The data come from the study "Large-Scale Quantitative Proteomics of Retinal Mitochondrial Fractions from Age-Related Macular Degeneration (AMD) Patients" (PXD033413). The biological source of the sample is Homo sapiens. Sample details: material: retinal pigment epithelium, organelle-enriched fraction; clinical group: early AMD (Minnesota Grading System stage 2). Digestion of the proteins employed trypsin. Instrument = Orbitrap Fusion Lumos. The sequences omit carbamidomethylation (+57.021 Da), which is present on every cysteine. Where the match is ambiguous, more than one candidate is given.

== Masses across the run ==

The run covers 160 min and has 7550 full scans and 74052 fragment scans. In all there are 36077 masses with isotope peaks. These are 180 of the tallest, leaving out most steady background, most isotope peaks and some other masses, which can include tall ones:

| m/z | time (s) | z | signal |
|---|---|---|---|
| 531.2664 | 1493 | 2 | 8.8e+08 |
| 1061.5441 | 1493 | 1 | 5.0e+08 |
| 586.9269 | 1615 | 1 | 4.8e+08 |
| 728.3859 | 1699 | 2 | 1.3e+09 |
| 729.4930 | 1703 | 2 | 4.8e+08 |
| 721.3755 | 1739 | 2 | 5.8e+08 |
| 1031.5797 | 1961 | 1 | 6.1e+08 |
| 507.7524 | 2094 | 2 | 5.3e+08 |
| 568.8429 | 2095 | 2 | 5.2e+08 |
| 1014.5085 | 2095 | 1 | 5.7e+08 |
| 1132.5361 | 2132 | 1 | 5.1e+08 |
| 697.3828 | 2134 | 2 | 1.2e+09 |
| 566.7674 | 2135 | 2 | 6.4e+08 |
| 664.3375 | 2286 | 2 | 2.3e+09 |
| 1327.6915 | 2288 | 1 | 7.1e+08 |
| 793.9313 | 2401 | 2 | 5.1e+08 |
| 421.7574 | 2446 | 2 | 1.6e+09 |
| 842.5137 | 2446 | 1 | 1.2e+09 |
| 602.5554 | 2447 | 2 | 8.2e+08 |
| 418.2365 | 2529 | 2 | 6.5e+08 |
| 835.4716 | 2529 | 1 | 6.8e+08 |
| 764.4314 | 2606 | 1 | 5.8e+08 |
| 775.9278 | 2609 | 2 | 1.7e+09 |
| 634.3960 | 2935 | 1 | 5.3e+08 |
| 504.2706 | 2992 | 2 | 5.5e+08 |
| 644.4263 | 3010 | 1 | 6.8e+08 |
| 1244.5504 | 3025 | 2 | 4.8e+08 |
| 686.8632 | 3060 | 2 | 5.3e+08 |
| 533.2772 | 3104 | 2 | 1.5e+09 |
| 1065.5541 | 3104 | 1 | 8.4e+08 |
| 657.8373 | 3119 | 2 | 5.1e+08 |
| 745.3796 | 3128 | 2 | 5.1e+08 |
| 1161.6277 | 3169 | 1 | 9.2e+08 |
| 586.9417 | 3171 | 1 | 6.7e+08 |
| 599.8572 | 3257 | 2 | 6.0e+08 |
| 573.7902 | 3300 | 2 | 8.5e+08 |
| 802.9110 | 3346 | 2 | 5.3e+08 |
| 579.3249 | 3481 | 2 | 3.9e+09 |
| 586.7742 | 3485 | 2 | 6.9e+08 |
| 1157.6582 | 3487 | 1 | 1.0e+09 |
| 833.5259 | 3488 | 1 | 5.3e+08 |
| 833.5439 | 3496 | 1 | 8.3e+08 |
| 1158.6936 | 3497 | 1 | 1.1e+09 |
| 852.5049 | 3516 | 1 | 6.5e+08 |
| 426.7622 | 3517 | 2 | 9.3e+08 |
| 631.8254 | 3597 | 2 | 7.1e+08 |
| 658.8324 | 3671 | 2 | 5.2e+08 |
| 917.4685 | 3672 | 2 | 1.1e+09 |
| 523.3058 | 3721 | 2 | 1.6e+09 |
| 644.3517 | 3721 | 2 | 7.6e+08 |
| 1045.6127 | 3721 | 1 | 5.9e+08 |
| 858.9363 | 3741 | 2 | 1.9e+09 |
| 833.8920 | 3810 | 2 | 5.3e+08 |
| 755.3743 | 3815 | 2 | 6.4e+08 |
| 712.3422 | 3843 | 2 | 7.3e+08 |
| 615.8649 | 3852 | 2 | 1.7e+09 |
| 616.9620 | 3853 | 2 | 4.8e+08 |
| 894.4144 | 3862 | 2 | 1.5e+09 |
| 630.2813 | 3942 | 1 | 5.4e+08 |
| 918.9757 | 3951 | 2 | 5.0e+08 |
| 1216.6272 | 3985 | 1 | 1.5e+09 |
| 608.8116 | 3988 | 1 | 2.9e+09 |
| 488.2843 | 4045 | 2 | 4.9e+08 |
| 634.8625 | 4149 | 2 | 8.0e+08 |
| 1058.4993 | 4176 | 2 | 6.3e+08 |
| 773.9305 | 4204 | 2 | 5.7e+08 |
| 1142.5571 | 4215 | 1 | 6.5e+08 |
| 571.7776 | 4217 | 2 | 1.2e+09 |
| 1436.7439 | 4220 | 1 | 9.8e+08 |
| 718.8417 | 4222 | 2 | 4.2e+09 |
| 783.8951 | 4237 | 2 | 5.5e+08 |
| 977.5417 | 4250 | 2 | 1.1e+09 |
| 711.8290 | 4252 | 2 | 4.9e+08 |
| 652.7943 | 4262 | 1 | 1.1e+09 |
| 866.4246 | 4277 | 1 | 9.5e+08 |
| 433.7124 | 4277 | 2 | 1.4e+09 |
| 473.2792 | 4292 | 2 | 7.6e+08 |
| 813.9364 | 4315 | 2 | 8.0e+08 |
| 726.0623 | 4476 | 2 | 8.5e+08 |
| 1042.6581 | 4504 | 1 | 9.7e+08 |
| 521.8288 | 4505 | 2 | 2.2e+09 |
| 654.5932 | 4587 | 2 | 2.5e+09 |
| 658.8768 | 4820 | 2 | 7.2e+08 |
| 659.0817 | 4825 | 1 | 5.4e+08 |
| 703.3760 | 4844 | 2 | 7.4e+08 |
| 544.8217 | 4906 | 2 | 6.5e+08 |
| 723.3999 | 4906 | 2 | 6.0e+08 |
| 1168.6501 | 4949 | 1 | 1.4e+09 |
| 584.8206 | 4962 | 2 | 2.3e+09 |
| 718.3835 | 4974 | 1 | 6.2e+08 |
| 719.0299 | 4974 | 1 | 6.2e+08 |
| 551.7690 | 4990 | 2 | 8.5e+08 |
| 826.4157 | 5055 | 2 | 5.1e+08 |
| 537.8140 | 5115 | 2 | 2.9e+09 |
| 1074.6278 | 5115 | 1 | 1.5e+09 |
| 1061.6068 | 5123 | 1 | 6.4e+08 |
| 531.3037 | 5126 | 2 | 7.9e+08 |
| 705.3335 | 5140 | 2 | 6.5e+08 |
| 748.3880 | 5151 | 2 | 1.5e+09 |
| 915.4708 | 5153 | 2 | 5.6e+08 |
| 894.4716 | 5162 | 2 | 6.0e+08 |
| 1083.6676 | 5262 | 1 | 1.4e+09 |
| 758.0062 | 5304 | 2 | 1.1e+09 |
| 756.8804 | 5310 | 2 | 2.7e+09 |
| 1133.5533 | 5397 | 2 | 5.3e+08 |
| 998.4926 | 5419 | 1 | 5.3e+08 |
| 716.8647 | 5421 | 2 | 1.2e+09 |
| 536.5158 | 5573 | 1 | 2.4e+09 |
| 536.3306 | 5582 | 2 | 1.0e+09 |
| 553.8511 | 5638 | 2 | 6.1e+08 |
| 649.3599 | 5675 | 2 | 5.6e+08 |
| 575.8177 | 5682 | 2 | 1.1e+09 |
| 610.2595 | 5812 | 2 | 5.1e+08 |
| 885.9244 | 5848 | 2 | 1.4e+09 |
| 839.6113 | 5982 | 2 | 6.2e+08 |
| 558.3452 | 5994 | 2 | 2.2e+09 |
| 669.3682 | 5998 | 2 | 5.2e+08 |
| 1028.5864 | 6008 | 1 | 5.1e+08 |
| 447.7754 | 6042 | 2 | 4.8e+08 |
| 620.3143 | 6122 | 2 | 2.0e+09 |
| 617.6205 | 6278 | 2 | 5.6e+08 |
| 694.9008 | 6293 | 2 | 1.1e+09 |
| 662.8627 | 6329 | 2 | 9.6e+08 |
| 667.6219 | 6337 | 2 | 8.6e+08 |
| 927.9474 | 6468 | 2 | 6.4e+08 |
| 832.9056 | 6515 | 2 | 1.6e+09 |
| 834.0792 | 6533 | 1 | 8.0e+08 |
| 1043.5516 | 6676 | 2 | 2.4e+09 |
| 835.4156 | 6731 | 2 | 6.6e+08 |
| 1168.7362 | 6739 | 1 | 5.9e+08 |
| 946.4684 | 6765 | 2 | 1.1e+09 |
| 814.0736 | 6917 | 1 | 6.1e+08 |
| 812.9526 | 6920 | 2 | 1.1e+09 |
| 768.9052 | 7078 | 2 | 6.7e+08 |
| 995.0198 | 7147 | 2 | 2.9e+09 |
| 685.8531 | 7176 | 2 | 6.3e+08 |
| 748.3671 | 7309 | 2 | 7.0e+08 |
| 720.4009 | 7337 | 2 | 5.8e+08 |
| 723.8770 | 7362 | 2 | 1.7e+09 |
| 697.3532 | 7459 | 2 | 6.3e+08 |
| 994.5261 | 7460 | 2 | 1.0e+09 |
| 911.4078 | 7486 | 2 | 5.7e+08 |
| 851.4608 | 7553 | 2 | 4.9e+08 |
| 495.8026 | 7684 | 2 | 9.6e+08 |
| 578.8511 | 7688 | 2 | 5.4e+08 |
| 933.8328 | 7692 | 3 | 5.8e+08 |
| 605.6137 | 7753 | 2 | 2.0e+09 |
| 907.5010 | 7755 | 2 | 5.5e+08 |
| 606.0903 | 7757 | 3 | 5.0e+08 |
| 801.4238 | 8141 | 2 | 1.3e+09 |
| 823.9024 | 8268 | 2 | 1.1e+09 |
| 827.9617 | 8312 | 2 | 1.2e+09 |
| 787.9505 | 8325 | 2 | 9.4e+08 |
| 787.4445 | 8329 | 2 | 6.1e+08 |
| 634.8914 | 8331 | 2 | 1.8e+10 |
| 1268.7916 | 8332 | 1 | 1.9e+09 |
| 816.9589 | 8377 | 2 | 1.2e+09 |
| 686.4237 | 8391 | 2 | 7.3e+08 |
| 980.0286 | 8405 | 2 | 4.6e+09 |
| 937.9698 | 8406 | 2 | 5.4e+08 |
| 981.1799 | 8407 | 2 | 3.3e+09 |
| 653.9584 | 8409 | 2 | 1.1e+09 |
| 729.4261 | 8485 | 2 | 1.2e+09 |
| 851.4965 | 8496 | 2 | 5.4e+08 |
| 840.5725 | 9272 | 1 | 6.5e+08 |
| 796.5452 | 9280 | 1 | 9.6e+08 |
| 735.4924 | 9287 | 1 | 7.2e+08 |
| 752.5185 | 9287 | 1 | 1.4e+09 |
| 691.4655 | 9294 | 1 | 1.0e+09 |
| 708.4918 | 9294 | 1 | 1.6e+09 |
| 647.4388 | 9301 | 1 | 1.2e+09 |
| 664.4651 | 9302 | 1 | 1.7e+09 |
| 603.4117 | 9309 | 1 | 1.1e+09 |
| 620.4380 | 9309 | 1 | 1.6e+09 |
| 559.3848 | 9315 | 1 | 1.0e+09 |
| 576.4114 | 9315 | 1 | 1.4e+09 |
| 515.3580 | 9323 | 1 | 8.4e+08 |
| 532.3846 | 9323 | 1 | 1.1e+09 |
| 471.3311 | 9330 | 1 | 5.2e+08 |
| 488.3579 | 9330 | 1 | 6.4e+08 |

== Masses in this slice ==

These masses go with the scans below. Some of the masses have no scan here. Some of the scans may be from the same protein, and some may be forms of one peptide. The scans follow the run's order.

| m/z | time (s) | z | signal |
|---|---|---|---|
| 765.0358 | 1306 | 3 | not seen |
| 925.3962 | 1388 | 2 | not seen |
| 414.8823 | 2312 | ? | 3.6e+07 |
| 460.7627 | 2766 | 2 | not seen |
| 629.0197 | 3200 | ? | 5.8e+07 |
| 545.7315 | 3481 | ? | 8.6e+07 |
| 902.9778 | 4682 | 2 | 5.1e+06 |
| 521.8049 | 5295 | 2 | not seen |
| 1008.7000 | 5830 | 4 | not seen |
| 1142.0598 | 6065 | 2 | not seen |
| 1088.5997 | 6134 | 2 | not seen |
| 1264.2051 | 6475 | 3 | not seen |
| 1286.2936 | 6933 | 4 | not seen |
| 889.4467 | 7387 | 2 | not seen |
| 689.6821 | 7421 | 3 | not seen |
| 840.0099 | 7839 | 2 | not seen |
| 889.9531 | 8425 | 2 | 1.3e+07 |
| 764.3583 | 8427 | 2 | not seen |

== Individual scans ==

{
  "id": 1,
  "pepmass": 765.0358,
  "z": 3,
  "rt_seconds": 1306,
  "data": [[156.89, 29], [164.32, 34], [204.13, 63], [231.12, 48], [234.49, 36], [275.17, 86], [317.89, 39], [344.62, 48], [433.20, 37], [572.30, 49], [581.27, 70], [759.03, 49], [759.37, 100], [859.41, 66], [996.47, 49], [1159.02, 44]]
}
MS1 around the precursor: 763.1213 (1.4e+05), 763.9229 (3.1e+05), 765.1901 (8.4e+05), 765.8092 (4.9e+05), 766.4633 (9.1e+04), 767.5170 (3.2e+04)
Assignments:
204.13: y2 +GK
275.17: y3 +A
572.30: y6 +PAE
859.41: y9 +SAE
996.47: y10 +H
581.27: b5
759.03: parent-H2O+++
759.37: parent-NH3+++
433.20: internal SAHH
Peptide: EGKHEPVQPSAHHSAEPAEAGK [fairly confident, 90%]
Source protein: Methyl-CpG-binding protein 2 (MECP2, P51608)

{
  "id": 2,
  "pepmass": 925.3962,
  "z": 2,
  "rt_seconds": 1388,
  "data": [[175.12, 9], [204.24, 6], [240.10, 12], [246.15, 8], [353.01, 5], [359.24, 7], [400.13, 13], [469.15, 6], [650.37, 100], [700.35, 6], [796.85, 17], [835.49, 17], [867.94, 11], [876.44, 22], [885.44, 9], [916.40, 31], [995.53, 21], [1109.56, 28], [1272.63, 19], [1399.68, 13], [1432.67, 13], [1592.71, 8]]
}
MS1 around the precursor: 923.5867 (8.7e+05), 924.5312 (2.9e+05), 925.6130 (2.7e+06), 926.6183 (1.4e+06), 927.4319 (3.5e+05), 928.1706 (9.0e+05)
Assignments:
175.12: y1 +R
246.15: y2 +A
359.24: y3 +L
650.37: y6 +PGH
835.49: y8 +GK
995.53: y9 +C
1109.56: y10 +N
1272.63: y11 +Y
1432.67: y12 +C
1592.71: y13 +C
796.85: y13++
240.10: b2-H2O
400.13: b3-H2O
916.40: parent-H2O++
Peptide: EQCCYNCGKPGHLAR [confident, 99%]
Source protein: CCHC-type zinc finger nucleic acid binding protein (CNBP, P62633)

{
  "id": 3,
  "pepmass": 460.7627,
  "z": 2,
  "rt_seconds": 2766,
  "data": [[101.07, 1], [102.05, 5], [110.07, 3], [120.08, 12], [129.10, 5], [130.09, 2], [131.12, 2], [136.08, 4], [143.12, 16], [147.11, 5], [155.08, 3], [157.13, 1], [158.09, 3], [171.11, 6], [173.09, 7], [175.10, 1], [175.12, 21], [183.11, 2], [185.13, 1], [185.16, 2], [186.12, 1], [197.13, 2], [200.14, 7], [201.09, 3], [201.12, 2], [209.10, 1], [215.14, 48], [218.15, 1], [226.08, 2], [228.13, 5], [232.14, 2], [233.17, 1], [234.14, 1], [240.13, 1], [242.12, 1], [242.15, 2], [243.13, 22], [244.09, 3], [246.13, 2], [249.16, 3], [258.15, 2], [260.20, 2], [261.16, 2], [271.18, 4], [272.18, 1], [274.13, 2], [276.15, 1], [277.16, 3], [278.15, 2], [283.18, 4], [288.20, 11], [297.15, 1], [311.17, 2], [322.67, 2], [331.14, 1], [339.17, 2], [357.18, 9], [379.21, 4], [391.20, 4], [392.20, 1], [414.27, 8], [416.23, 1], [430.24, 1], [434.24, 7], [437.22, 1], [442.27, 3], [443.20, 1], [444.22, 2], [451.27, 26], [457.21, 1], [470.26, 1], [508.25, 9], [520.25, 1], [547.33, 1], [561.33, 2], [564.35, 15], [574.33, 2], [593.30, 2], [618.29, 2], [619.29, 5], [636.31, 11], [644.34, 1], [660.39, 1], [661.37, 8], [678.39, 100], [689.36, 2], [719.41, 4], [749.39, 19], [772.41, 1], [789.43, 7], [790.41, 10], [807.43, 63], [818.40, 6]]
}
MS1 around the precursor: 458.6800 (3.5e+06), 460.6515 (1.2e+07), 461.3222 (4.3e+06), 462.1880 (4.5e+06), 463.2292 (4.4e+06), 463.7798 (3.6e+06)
Assignments:
175.12: y1 +R
288.20: y2 +I
451.27: y3 +Y
564.35: y4 +I
678.39: y5 +N
807.43: y6 +E
243.13: b2 +IE
357.18: b3 +N
470.26: b4 +I
158.09: y1-NH3
271.18: y2-NH3
434.24: y3-NH3
547.33: y4-NH3
661.37: y5-NH3
789.43: y6-H2O
790.41: y6-NH3
339.17: b3-H2O
215.14: a2
442.27: a4
200.14: internal NI-CO
226.08: internal EN-H2O
228.13: internal NI
244.09: internal EN
249.16: internal IY-CO
277.16: internal IY
391.20: internal NIY
102.05: Imm-E
136.08: Imm-Y
Peptide: IENIYIR [confident, 99%]
Source protein: Long-chain-fatty-acid--CoA ligase 6 (ACSL6, Q9UKU0)

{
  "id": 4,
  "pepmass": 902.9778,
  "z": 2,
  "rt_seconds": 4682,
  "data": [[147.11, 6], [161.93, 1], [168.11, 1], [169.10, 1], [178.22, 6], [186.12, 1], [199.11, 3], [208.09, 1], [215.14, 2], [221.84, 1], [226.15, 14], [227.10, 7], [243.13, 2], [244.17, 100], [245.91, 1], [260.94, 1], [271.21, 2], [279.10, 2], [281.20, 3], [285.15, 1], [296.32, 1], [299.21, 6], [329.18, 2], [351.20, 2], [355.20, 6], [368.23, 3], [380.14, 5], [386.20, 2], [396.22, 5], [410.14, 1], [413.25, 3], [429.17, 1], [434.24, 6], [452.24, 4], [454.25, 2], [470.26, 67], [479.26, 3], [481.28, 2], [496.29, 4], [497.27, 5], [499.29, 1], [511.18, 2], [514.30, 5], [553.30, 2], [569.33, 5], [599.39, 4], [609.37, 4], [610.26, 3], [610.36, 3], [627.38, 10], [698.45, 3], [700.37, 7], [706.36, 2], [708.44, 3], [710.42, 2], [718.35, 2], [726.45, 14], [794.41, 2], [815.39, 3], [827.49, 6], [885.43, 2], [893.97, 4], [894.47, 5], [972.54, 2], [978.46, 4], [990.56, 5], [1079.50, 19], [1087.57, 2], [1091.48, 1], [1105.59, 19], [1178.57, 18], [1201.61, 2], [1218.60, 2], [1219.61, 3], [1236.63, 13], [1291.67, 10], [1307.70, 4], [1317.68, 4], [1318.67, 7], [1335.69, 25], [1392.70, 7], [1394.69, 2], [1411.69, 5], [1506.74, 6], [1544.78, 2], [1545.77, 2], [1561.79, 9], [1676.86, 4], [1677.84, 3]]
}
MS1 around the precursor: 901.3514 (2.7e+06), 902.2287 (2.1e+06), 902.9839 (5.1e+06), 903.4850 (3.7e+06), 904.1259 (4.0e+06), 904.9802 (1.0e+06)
Assignments:
147.11: y1 +K
244.17: y2 +P
470.26: y4 +PE
569.33: y5 +V
700.37: y6 +M
815.39: y7 +D
978.46: y8 +Y
1079.50: y9 +T
1178.57: y10 +V
1291.67: y11 +L
1392.70: y12 +T
1506.74: y13 +N
1676.86: y15 +GI
186.12: b2 +KG
299.21: b3 +I
413.25: b4 +N
514.30: b5 +T
627.38: b6 +L
726.45: b7 +V
827.49: b8 +T
990.56: b9 +Y
1105.59: b10 +D
553.30: b10++
1236.63: b11 +M
1335.69: b12 +V
1561.79: b14 +PE
226.15: y2-H2O
355.20: y3-H2O
452.24: y4-H2O
168.11: b2-H2O
169.10: b2-NH3
281.20: b3-H2O
396.22: b4-NH3
496.29: b5-H2O
497.27: b5-NH3
609.37: b6-H2O
610.36: b6-NH3
708.44: b7-H2O
972.54: b9-H2O
1087.57: b10-H2O
1218.60: b11-H2O
1219.61: b11-NH3
1317.68: b12-H2O
1318.67: b12-NH3
271.21: a3
599.39: a6
698.45: a7
1307.70: a12
893.97: parent-H2O++
894.47: parent-NH3++
199.11: internal PE-CO
215.14: internal TL
227.10: internal PE
279.10: internal YD
285.15: internal GIN
329.18: internal INT
380.14: internal TYD
386.20: internal GINT
410.14: internal YDM
511.18: internal TYDM
Peptide: KGINTLVTYDMVPEPK [confident, 99%]
Source protein: Cytochrome c oxidase subunit 5A, mitochondrial (COX5A, P20674)

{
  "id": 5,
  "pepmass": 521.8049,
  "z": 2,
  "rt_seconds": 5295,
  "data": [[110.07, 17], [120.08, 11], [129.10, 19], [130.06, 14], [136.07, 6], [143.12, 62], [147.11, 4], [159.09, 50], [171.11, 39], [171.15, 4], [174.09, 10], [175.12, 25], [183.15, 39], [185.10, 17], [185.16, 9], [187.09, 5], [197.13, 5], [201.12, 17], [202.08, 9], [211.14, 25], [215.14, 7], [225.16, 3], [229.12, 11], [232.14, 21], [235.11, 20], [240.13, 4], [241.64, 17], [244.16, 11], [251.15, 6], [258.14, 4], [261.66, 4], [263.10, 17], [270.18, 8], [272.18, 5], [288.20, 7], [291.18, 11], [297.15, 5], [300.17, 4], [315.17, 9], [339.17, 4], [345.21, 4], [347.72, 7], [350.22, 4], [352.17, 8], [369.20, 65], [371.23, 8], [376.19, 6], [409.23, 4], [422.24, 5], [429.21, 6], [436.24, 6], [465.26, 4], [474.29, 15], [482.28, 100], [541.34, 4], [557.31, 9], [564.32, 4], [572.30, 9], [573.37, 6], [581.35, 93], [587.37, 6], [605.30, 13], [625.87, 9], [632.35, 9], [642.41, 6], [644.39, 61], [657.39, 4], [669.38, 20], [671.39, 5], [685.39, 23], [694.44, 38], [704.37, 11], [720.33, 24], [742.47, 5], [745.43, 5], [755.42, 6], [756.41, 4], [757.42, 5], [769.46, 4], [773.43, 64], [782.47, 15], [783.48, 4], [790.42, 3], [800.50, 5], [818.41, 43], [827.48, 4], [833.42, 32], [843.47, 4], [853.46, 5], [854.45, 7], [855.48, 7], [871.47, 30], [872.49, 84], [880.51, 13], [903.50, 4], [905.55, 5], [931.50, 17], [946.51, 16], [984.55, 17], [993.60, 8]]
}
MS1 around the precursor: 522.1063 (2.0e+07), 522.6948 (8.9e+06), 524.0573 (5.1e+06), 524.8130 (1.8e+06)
Assignments:
175.12: y1 +R
288.20: y2 +L
587.37: y4 +LW
644.39: y5 +G
773.43: y6 +E
872.49: y7 +V
171.11: b2 +AV
270.18: b3 +V
756.41: y6-NH3
855.48: y7-NH3
143.12: a2
159.09: Imm-W
Peptide: AVVEGLWLR [confident, 99%]
Source protein: Sodium-coupled neutral amino acid transporter 7 (SLC38A7, Q9NVC3)
Likely co-fragmented peptide: NSLKELWLVIHGR [z=3] - b2 202.08, y2 232.14, b3 315.17, y3 369.20, y4 482.28, b5 572.30, y5 581.35, b6 685.39, y6 694.44, b7 871.47, y7 880.51, b8 984.55, y8 993.60

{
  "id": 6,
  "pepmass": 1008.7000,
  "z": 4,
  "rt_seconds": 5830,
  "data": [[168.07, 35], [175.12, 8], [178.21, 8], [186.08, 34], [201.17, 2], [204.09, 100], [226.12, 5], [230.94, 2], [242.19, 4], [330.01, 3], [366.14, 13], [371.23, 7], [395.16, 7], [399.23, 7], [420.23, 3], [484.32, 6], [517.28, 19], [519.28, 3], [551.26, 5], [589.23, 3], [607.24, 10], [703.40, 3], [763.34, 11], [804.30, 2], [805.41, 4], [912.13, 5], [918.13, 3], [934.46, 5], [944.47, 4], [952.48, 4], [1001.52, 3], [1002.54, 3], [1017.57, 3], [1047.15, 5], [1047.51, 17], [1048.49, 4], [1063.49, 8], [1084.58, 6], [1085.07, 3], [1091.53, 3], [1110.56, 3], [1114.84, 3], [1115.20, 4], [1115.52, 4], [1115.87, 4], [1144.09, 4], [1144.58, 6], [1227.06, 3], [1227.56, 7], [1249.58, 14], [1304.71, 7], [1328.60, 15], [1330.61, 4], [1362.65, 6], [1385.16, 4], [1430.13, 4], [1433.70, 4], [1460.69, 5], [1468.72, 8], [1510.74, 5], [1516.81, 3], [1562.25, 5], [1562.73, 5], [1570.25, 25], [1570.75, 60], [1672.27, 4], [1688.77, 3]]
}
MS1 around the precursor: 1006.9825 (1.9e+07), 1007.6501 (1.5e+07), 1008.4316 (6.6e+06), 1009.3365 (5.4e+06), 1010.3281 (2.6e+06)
Assignments:
420.23: y3 +CLK
517.28: y4 +P
805.41: y6 +CK
934.46: y7 +E
1063.49: y8 +E
1249.58: y9 +W
1362.65: y10 +L
1433.70: y11 +A
1227.06: y20++
242.19: b2 +LK
371.23: b3 +E
484.32: b4 +L
168.07: oxonium HexNAc-2H2O
186.08: oxonium HexNAc-H2O
204.09: oxonium HexNAc
366.14: oxonium HexHexNAc
1047.15: Y1+++
1114.84: Y2+++
1468.72: Y0++
1570.25: Y1++
1227.56: y20++ 13C
1570.75: Y1++ 13C
Peptide: LKELPGVCN(HexNAc3Hex3)ETMMALWEECKPCLK [fairly confident, 90%]
Source protein: Clusterin (CLU, P10909)

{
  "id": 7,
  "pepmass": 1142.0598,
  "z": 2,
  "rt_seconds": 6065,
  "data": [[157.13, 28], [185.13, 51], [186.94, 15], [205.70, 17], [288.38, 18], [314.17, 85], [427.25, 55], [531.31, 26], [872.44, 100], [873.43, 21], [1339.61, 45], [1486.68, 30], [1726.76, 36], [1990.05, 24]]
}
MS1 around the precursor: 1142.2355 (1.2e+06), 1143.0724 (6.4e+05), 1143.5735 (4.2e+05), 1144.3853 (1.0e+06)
Assignments:
531.31: y5
872.44: y8 +PEN(deam)
1339.61: y12
1486.68: y13 +F
185.13: b2 +AI
314.17: b3 +E
427.25: b4 +L
1726.76: y15-NH3
157.13: a2
Peptide: AIELLQEFSDQHPEN(deam)AAEIK [fairly confident, 90%]
Source protein: Signal recognition particle subunit SRP72 (SRP72, O76094)

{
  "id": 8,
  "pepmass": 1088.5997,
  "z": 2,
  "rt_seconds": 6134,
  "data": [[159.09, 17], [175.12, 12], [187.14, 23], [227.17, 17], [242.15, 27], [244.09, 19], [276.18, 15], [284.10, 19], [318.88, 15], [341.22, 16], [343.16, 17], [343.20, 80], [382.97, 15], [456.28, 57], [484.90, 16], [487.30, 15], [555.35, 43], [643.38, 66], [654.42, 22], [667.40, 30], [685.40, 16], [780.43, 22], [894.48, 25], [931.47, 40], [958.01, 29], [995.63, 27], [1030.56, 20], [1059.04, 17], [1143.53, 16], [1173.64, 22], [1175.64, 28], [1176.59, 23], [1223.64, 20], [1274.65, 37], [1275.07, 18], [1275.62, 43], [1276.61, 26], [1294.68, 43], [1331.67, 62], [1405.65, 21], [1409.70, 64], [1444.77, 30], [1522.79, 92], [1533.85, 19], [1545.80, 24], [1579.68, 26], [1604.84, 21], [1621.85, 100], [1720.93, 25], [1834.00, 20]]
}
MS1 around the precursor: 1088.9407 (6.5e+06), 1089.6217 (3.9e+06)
Assignments:
643.38: y6
780.43: y7 +H
894.48: y8 +N
1223.64: y11 +DTI
1294.68: y12 +A
1409.70: y13 +D
1522.79: y14 +L
1621.85: y15 +V
1720.93: y16 +V
1834.00: y17 +L
343.20: b3 +TLQ
456.28: b4 +L
555.35: b5 +V
654.42: b6 +V
1533.85: b14
1604.84: y15-NH3
187.14: a2
242.15: internal LQ
341.22: internal QLV
Peptide: TLQLVVLDADTINHPAQLSK [confident, 99%]
Source protein: Voltage-dependent L-type calcium channel subunit beta-2 (CACNB2, Q08289)

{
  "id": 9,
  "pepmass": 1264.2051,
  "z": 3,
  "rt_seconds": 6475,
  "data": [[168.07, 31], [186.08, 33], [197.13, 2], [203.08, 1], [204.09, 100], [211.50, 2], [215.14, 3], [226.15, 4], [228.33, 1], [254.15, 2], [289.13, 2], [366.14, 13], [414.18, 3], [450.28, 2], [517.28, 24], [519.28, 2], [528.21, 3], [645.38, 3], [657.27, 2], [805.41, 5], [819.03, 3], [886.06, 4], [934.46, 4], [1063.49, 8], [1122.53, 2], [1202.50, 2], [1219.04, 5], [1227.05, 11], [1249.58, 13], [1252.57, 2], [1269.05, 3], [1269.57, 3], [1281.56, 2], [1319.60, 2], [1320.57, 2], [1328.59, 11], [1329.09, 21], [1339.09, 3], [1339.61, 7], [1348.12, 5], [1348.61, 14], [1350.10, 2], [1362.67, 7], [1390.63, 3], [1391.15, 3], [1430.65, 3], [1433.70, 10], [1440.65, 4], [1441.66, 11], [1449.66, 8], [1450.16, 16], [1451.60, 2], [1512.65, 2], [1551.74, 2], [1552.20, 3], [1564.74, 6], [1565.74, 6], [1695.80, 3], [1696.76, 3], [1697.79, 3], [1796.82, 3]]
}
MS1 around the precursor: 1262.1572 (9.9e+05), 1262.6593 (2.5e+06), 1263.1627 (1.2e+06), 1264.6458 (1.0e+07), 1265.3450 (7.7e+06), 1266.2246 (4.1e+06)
Assignments:
517.28: y4
645.38: y5 +K
805.41: y6 +C
934.46: y7 +E
1063.49: y8 +E
1249.58: y9 +W
1362.67: y10 +L
1433.70: y11 +A
1564.74: y12 +M
1695.80: y13 +M
1796.82: y14 +T
1227.05: y20++
215.14: a2
168.07: oxonium HexNAc-2H2O
186.08: oxonium HexNAc-H2O
204.09: oxonium HexNAc
366.14: oxonium HexHexNAc
1348.12: Y0++
1449.66: Y1++
203.08: internal MA
226.15: internal KP
254.15: internal PGV
289.13: internal CK
657.27: internal PGVCNE
1348.61: Y0++ 13C
1450.16: Y1++ 13C
1565.74: y12 13C
Peptide: ELPGVCN(HexNAc3Hex3)ETMMALWEECKPCLK [fairly confident, 90%]
Source protein: Clusterin (CLU, P10909)

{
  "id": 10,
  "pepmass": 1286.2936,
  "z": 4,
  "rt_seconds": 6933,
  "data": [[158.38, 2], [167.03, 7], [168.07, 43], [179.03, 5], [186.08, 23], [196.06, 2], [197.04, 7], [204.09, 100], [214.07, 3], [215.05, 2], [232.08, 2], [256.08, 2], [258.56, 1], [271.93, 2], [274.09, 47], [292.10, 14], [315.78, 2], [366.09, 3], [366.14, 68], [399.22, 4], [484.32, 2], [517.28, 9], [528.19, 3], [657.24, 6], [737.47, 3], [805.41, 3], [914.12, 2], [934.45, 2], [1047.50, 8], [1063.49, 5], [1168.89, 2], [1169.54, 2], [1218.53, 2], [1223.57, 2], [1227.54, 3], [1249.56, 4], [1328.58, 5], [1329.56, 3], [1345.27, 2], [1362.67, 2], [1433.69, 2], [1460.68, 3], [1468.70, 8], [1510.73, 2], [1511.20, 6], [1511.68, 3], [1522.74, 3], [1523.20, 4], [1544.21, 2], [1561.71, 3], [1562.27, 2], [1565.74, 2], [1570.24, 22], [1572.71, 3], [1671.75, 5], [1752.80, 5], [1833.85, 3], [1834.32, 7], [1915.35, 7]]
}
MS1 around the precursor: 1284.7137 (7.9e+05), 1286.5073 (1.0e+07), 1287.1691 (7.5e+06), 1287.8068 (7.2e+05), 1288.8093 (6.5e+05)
Assignments:
517.28: y4
805.41: y6 +CK
934.45: y7 +E
1063.49: y8 +E
1249.56: y9 +W
1362.67: y10 +L
1433.69: y11 +A
484.32: b4
737.47: b7 +PGV
1218.53: y20-NH3++
168.07: oxonium HexNAc-2H2O
186.08: oxonium HexNAc-H2O
204.09: oxonium HexNAc
274.09: oxonium NeuAc-H2O
292.10: oxonium NeuAc
366.14: oxonium HexHexNAc
528.19: oxonium Hex2HexNAc
657.24: oxonium HexHexNAcNeuAc
1168.89: Y3+++
1468.70: Y0++
1570.24: Y1++
1671.75: Y2++
1752.80: Y3++
1833.85: Y4++
Peptide: LKELPGVCN(HexNAc4Hex5NeuAc2)ETMMALWEECKPCLK with an M+1 precursor [fairly confident, 90%]
Source protein: Clusterin (CLU, P10909)

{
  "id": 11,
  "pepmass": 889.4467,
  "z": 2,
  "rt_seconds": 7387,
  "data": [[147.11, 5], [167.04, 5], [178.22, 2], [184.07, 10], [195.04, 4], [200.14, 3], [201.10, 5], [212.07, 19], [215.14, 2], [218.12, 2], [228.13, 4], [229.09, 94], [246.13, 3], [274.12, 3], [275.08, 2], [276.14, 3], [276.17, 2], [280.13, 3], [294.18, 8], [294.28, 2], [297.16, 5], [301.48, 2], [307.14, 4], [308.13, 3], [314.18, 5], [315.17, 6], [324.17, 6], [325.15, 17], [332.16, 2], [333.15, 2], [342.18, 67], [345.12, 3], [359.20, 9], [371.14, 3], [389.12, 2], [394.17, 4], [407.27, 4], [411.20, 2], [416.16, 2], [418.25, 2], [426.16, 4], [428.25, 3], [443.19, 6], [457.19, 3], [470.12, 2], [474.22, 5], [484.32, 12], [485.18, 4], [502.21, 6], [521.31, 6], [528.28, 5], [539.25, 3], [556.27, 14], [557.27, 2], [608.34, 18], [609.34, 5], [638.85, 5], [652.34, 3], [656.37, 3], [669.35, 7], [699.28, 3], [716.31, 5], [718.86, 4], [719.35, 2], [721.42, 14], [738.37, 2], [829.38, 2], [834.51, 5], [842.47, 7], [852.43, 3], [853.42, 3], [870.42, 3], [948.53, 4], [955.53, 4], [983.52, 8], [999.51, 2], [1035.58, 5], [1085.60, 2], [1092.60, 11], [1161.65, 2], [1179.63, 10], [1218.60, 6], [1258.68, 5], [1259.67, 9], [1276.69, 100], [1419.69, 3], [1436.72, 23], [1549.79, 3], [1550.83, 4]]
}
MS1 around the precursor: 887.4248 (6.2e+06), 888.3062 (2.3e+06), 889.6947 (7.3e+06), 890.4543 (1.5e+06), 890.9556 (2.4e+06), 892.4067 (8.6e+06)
Assignments:
147.11: y1 +K
294.18: y2 +F
407.27: y3 +L
521.31: y4 +N
608.34: y5 +S
721.42: y6 +I
834.51: y7 +I
1035.58: y9 +SN
1092.60: y10 +G
1179.63: y11 +S
1276.69: y12 +P
638.85: y12++
1436.72: y13 +C
718.86: y13++
1549.79: y14 +L
229.09: b2 +NN
342.18: b3 +L
502.21: b4 +C
1258.68: y12-H2O
1259.67: y12-NH3
1419.69: y13-NH3
212.07: b2-NH3
324.17: b3-H2O
325.15: b3-NH3
485.18: b4-NH3
201.10: a2
314.18: a3
474.22: a4
200.14: internal NL-CO
228.13: internal NL
246.13: internal LC-CO
274.12: internal LC
297.16: internal SNI-H2O
315.17: internal SNI
345.12: internal CPS
428.25: internal SNII
443.19: internal PSGSN
556.27: internal PSGSNI
Peptide: NNLCPSGSNIISNLFK [confident, 99%]
Source protein: CD81 antigen (CD81, P60033)

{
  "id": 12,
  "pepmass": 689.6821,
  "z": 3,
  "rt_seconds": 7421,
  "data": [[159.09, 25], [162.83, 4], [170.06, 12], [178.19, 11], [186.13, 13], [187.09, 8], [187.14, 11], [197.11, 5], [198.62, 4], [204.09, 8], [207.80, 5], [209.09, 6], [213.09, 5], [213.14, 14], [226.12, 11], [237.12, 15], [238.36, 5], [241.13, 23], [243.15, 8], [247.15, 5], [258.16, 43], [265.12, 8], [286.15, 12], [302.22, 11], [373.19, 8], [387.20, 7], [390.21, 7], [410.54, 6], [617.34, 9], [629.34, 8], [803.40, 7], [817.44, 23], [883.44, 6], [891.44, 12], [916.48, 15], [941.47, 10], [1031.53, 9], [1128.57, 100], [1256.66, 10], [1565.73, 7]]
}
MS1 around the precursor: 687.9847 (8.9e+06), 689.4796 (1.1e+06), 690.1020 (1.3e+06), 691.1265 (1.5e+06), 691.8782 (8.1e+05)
Assignments:
302.22: y2 +LR(me)
617.34: y4 +WE
803.40: y6 +DA
916.48: y7 +I
1128.57: y9 +PD
1256.66: y10 +K
891.44: y14++
286.15: b2 +WV
387.20: b3 +T
258.16: a2
213.09: internal PD
237.12: internal TY-CO
243.15: internal NK
265.12: internal TY
390.21: internal FNK
159.09: Imm-W
Peptide: WVTYFNKPDIDAWELR(me) [leaning, 75%]; or WVTYFNKPDIDAWE(me)LR [doubtful, 10%]
Source protein: Cytochrome c oxidase subunit 5A, mitochondrial (COX5A, P20674)

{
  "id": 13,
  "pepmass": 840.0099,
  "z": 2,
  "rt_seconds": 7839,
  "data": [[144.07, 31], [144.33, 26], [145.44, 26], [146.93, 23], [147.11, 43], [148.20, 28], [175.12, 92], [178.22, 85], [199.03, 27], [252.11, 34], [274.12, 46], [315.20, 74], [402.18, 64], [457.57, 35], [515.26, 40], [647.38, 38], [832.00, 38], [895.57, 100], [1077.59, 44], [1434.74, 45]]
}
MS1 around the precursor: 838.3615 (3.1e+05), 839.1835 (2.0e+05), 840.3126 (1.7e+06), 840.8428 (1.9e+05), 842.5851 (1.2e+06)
Assignments:
175.12: y1 +R
895.57: y9
274.12: b2 +CL
402.18: b3 +Q
515.26: b4 +L
Peptide: CLQLLRPGGILAVLR [fairly confident, 90%]
Source protein: Catechol O-methyltransferase domain-containing protein 1 (COMTD1, Q86VU5)

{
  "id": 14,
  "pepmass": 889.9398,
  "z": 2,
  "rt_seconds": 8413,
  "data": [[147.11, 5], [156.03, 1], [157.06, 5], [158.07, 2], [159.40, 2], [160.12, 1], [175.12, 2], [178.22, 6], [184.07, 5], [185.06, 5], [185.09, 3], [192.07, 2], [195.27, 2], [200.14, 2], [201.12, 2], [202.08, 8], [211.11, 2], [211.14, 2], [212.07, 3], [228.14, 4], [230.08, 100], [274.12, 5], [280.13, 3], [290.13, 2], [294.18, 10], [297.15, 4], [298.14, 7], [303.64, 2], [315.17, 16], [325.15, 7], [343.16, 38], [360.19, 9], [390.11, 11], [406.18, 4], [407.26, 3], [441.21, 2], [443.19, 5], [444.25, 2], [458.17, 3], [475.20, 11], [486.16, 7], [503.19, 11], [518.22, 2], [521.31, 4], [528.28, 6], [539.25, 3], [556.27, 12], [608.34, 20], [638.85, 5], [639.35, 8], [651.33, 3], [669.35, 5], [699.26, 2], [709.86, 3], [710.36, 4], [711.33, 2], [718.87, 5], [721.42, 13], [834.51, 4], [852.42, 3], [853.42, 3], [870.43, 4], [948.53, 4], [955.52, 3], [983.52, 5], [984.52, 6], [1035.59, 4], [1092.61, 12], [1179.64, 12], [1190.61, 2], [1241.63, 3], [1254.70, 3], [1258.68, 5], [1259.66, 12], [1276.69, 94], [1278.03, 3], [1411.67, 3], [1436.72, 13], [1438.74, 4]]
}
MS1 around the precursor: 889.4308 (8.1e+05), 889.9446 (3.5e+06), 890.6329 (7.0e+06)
Relative to scan 11, this peptide measures about 0.99 Da heavier. Recurring here: that scan's y7, y9, y10, y11, y12, y12++, y13 and y13++. Shifted by that mass: that scan's b2 to 230.08, b3 to 343.16, b4 to 503.19.
Assignments:
147.11: y1 +K
294.18: y2 +F
407.26: y3 +L
521.31: y4 +N
608.34: y5 +S
721.42: y6 +I
834.51: y7 +I
1035.59: y9 +SN
1092.61: y10 +G
1179.64: y11 +S
1276.69: y12 +P
638.85: y12++
1436.72: y13 +C
718.87: y13++
230.08: b2 +NN(deam)
343.16: b3 +L
503.19: b4 +C
1258.68: y12-H2O
1259.66: y12-NH3
709.86: y13-H2O++
212.07: b2-H2O
325.15: b3-H2O
486.16: b4-NH3
202.08: a2
315.17: a3
475.20: a4
185.09: internal PS
200.14: internal NI-CO
201.12: internal IS
228.14: internal NI
274.12: internal LC
443.19: internal PSGSN
556.27: internal PSGSNI
639.35: y12++ 13C
710.36: y13-H2O++ 13C
Peptide: NN(deam)LCPSGSNIISNLFK [leaning, 75%]; or N(deam)NLCPSGSNIISNLFK [doubtful, 20%]
Source protein: CD81 antigen (CD81, P60033)

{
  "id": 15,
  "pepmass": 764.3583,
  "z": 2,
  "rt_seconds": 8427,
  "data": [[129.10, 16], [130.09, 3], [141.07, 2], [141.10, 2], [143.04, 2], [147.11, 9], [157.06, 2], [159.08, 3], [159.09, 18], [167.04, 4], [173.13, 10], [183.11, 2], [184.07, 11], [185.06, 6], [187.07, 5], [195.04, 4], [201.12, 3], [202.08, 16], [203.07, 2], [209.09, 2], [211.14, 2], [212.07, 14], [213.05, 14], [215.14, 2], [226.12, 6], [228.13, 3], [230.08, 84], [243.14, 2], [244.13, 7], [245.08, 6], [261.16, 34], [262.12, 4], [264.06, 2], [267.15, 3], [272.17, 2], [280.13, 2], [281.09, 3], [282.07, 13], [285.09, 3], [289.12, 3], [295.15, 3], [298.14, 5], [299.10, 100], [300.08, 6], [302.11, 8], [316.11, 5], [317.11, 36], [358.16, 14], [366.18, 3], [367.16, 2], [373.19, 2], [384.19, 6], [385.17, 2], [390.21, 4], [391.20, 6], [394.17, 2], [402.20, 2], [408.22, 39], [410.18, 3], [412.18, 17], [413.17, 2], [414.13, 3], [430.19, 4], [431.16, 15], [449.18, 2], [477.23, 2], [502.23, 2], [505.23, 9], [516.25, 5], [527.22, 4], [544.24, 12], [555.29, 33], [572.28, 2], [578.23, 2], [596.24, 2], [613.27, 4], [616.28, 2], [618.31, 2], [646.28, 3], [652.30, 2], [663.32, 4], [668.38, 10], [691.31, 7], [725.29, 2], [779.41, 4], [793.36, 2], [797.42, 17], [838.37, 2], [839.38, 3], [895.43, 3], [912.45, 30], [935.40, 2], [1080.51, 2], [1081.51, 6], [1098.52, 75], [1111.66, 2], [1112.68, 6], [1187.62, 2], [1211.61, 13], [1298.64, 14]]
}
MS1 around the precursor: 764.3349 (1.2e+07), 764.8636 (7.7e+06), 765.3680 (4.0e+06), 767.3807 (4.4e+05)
Assignments:
147.11: y1 +K
261.16: y2 +N
408.22: y3 +F
555.29: y4 +F
668.38: y5 +L
797.42: y6 +E
912.45: y7 +D
1098.52: y8 +W
1211.61: y9 +I
1298.64: y10 +S
230.08: b2 +ND
317.11: b3 +S
430.19: b4 +I
616.28: b5 +W
129.10: y1-H2O
130.09: y1-NH3
244.13: y2-NH3
391.20: y3-NH3
779.41: y6-H2O
390.21: y6-H2O++
895.43: y7-NH3
1080.51: y8-H2O
1081.51: y8-NH3
212.07: b2-H2O
213.05: b2-NH3
299.10: b3-H2O
300.08: b3-NH3
412.18: b4-H2O
202.08: a2
289.12: a3
402.20: a4
173.13: internal SI-CO
183.11: internal SI-H2O
185.06: internal DS-H2O
201.12: internal SI
203.07: internal DS
245.08: internal DE
262.12: internal FN
267.15: internal FF-CO
295.15: internal FF
302.11: internal WD
358.16: internal DEL
431.16: internal WDE
502.23: internal DSIW
505.23: internal DELF
544.24: internal IWDE
159.09: Imm-W
Peptide: NDSIWDELFFNK [confident, 99%]
Source protein: Long-chain-fatty-acid--CoA ligase 6 (ACSL6, Q9UKU0)

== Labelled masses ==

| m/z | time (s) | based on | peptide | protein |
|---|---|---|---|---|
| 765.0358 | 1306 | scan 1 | EGKHEPVQPSAHHSAEPAEAGK | MECP2 |
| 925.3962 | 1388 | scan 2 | EQCCYNCGKPGHLAR | CNBP |
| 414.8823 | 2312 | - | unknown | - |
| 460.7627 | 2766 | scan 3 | IENIYIR | ACSL6 |
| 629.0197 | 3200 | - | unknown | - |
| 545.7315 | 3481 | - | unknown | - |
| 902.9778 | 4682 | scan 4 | KGINTLVTYDMVPEPK | COX5A |
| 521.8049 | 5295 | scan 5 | AVVEGLWLR | SLC38A7 |
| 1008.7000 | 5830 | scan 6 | LKELPGVCN(HexNAc3Hex3)ETMMALWEECKPCLK | CLU |
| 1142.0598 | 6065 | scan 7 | AIELLQEFSDQHPEN(deam)AAEIK | SRP72 |
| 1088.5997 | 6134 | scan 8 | TLQLVVLDADTINHPAQLSK | CACNB2 |
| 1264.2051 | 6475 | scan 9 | ELPGVCN(HexNAc3Hex3)ETMMALWEECKPCLK | CLU |
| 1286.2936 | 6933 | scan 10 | LKELPGVCN(HexNAc4Hex5NeuAc2)ETMMALWEECKPCLK with an M+1 precursor | CLU |
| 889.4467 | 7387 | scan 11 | NNLCPSGSNIISNLFK | CD81 |
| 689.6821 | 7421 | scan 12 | WVTYFNKPDIDAWELR(me) (site uncertain) | COX5A |
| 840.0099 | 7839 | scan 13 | CLQLLRPGGILAVLR | COMTD1 |
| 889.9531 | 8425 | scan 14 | NN(deam)LCPSGSNIISNLFK (site uncertain) | CD81 |
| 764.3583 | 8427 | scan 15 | NDSIWDELFFNK | ACSL6 |

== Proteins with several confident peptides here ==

- Scans 3 and 15: 2 peptides of Long-chain-fatty-acid--CoA ligase 6 (ACSL6, Q9UKU0). These scans cover residues 408-419 and 573-579 of its 697 residues.
- Scans 4 and 12: 2 peptides of Cytochrome c oxidase subunit 5A, mitochondrial (COX5A, P20674). These scans cover residues 56-87 of its 150 residues.
- Scans 6, 9 and 10: 2 peptides of Clusterin (CLU, P10909). These scans cover residues 95-118 of its 449 residues.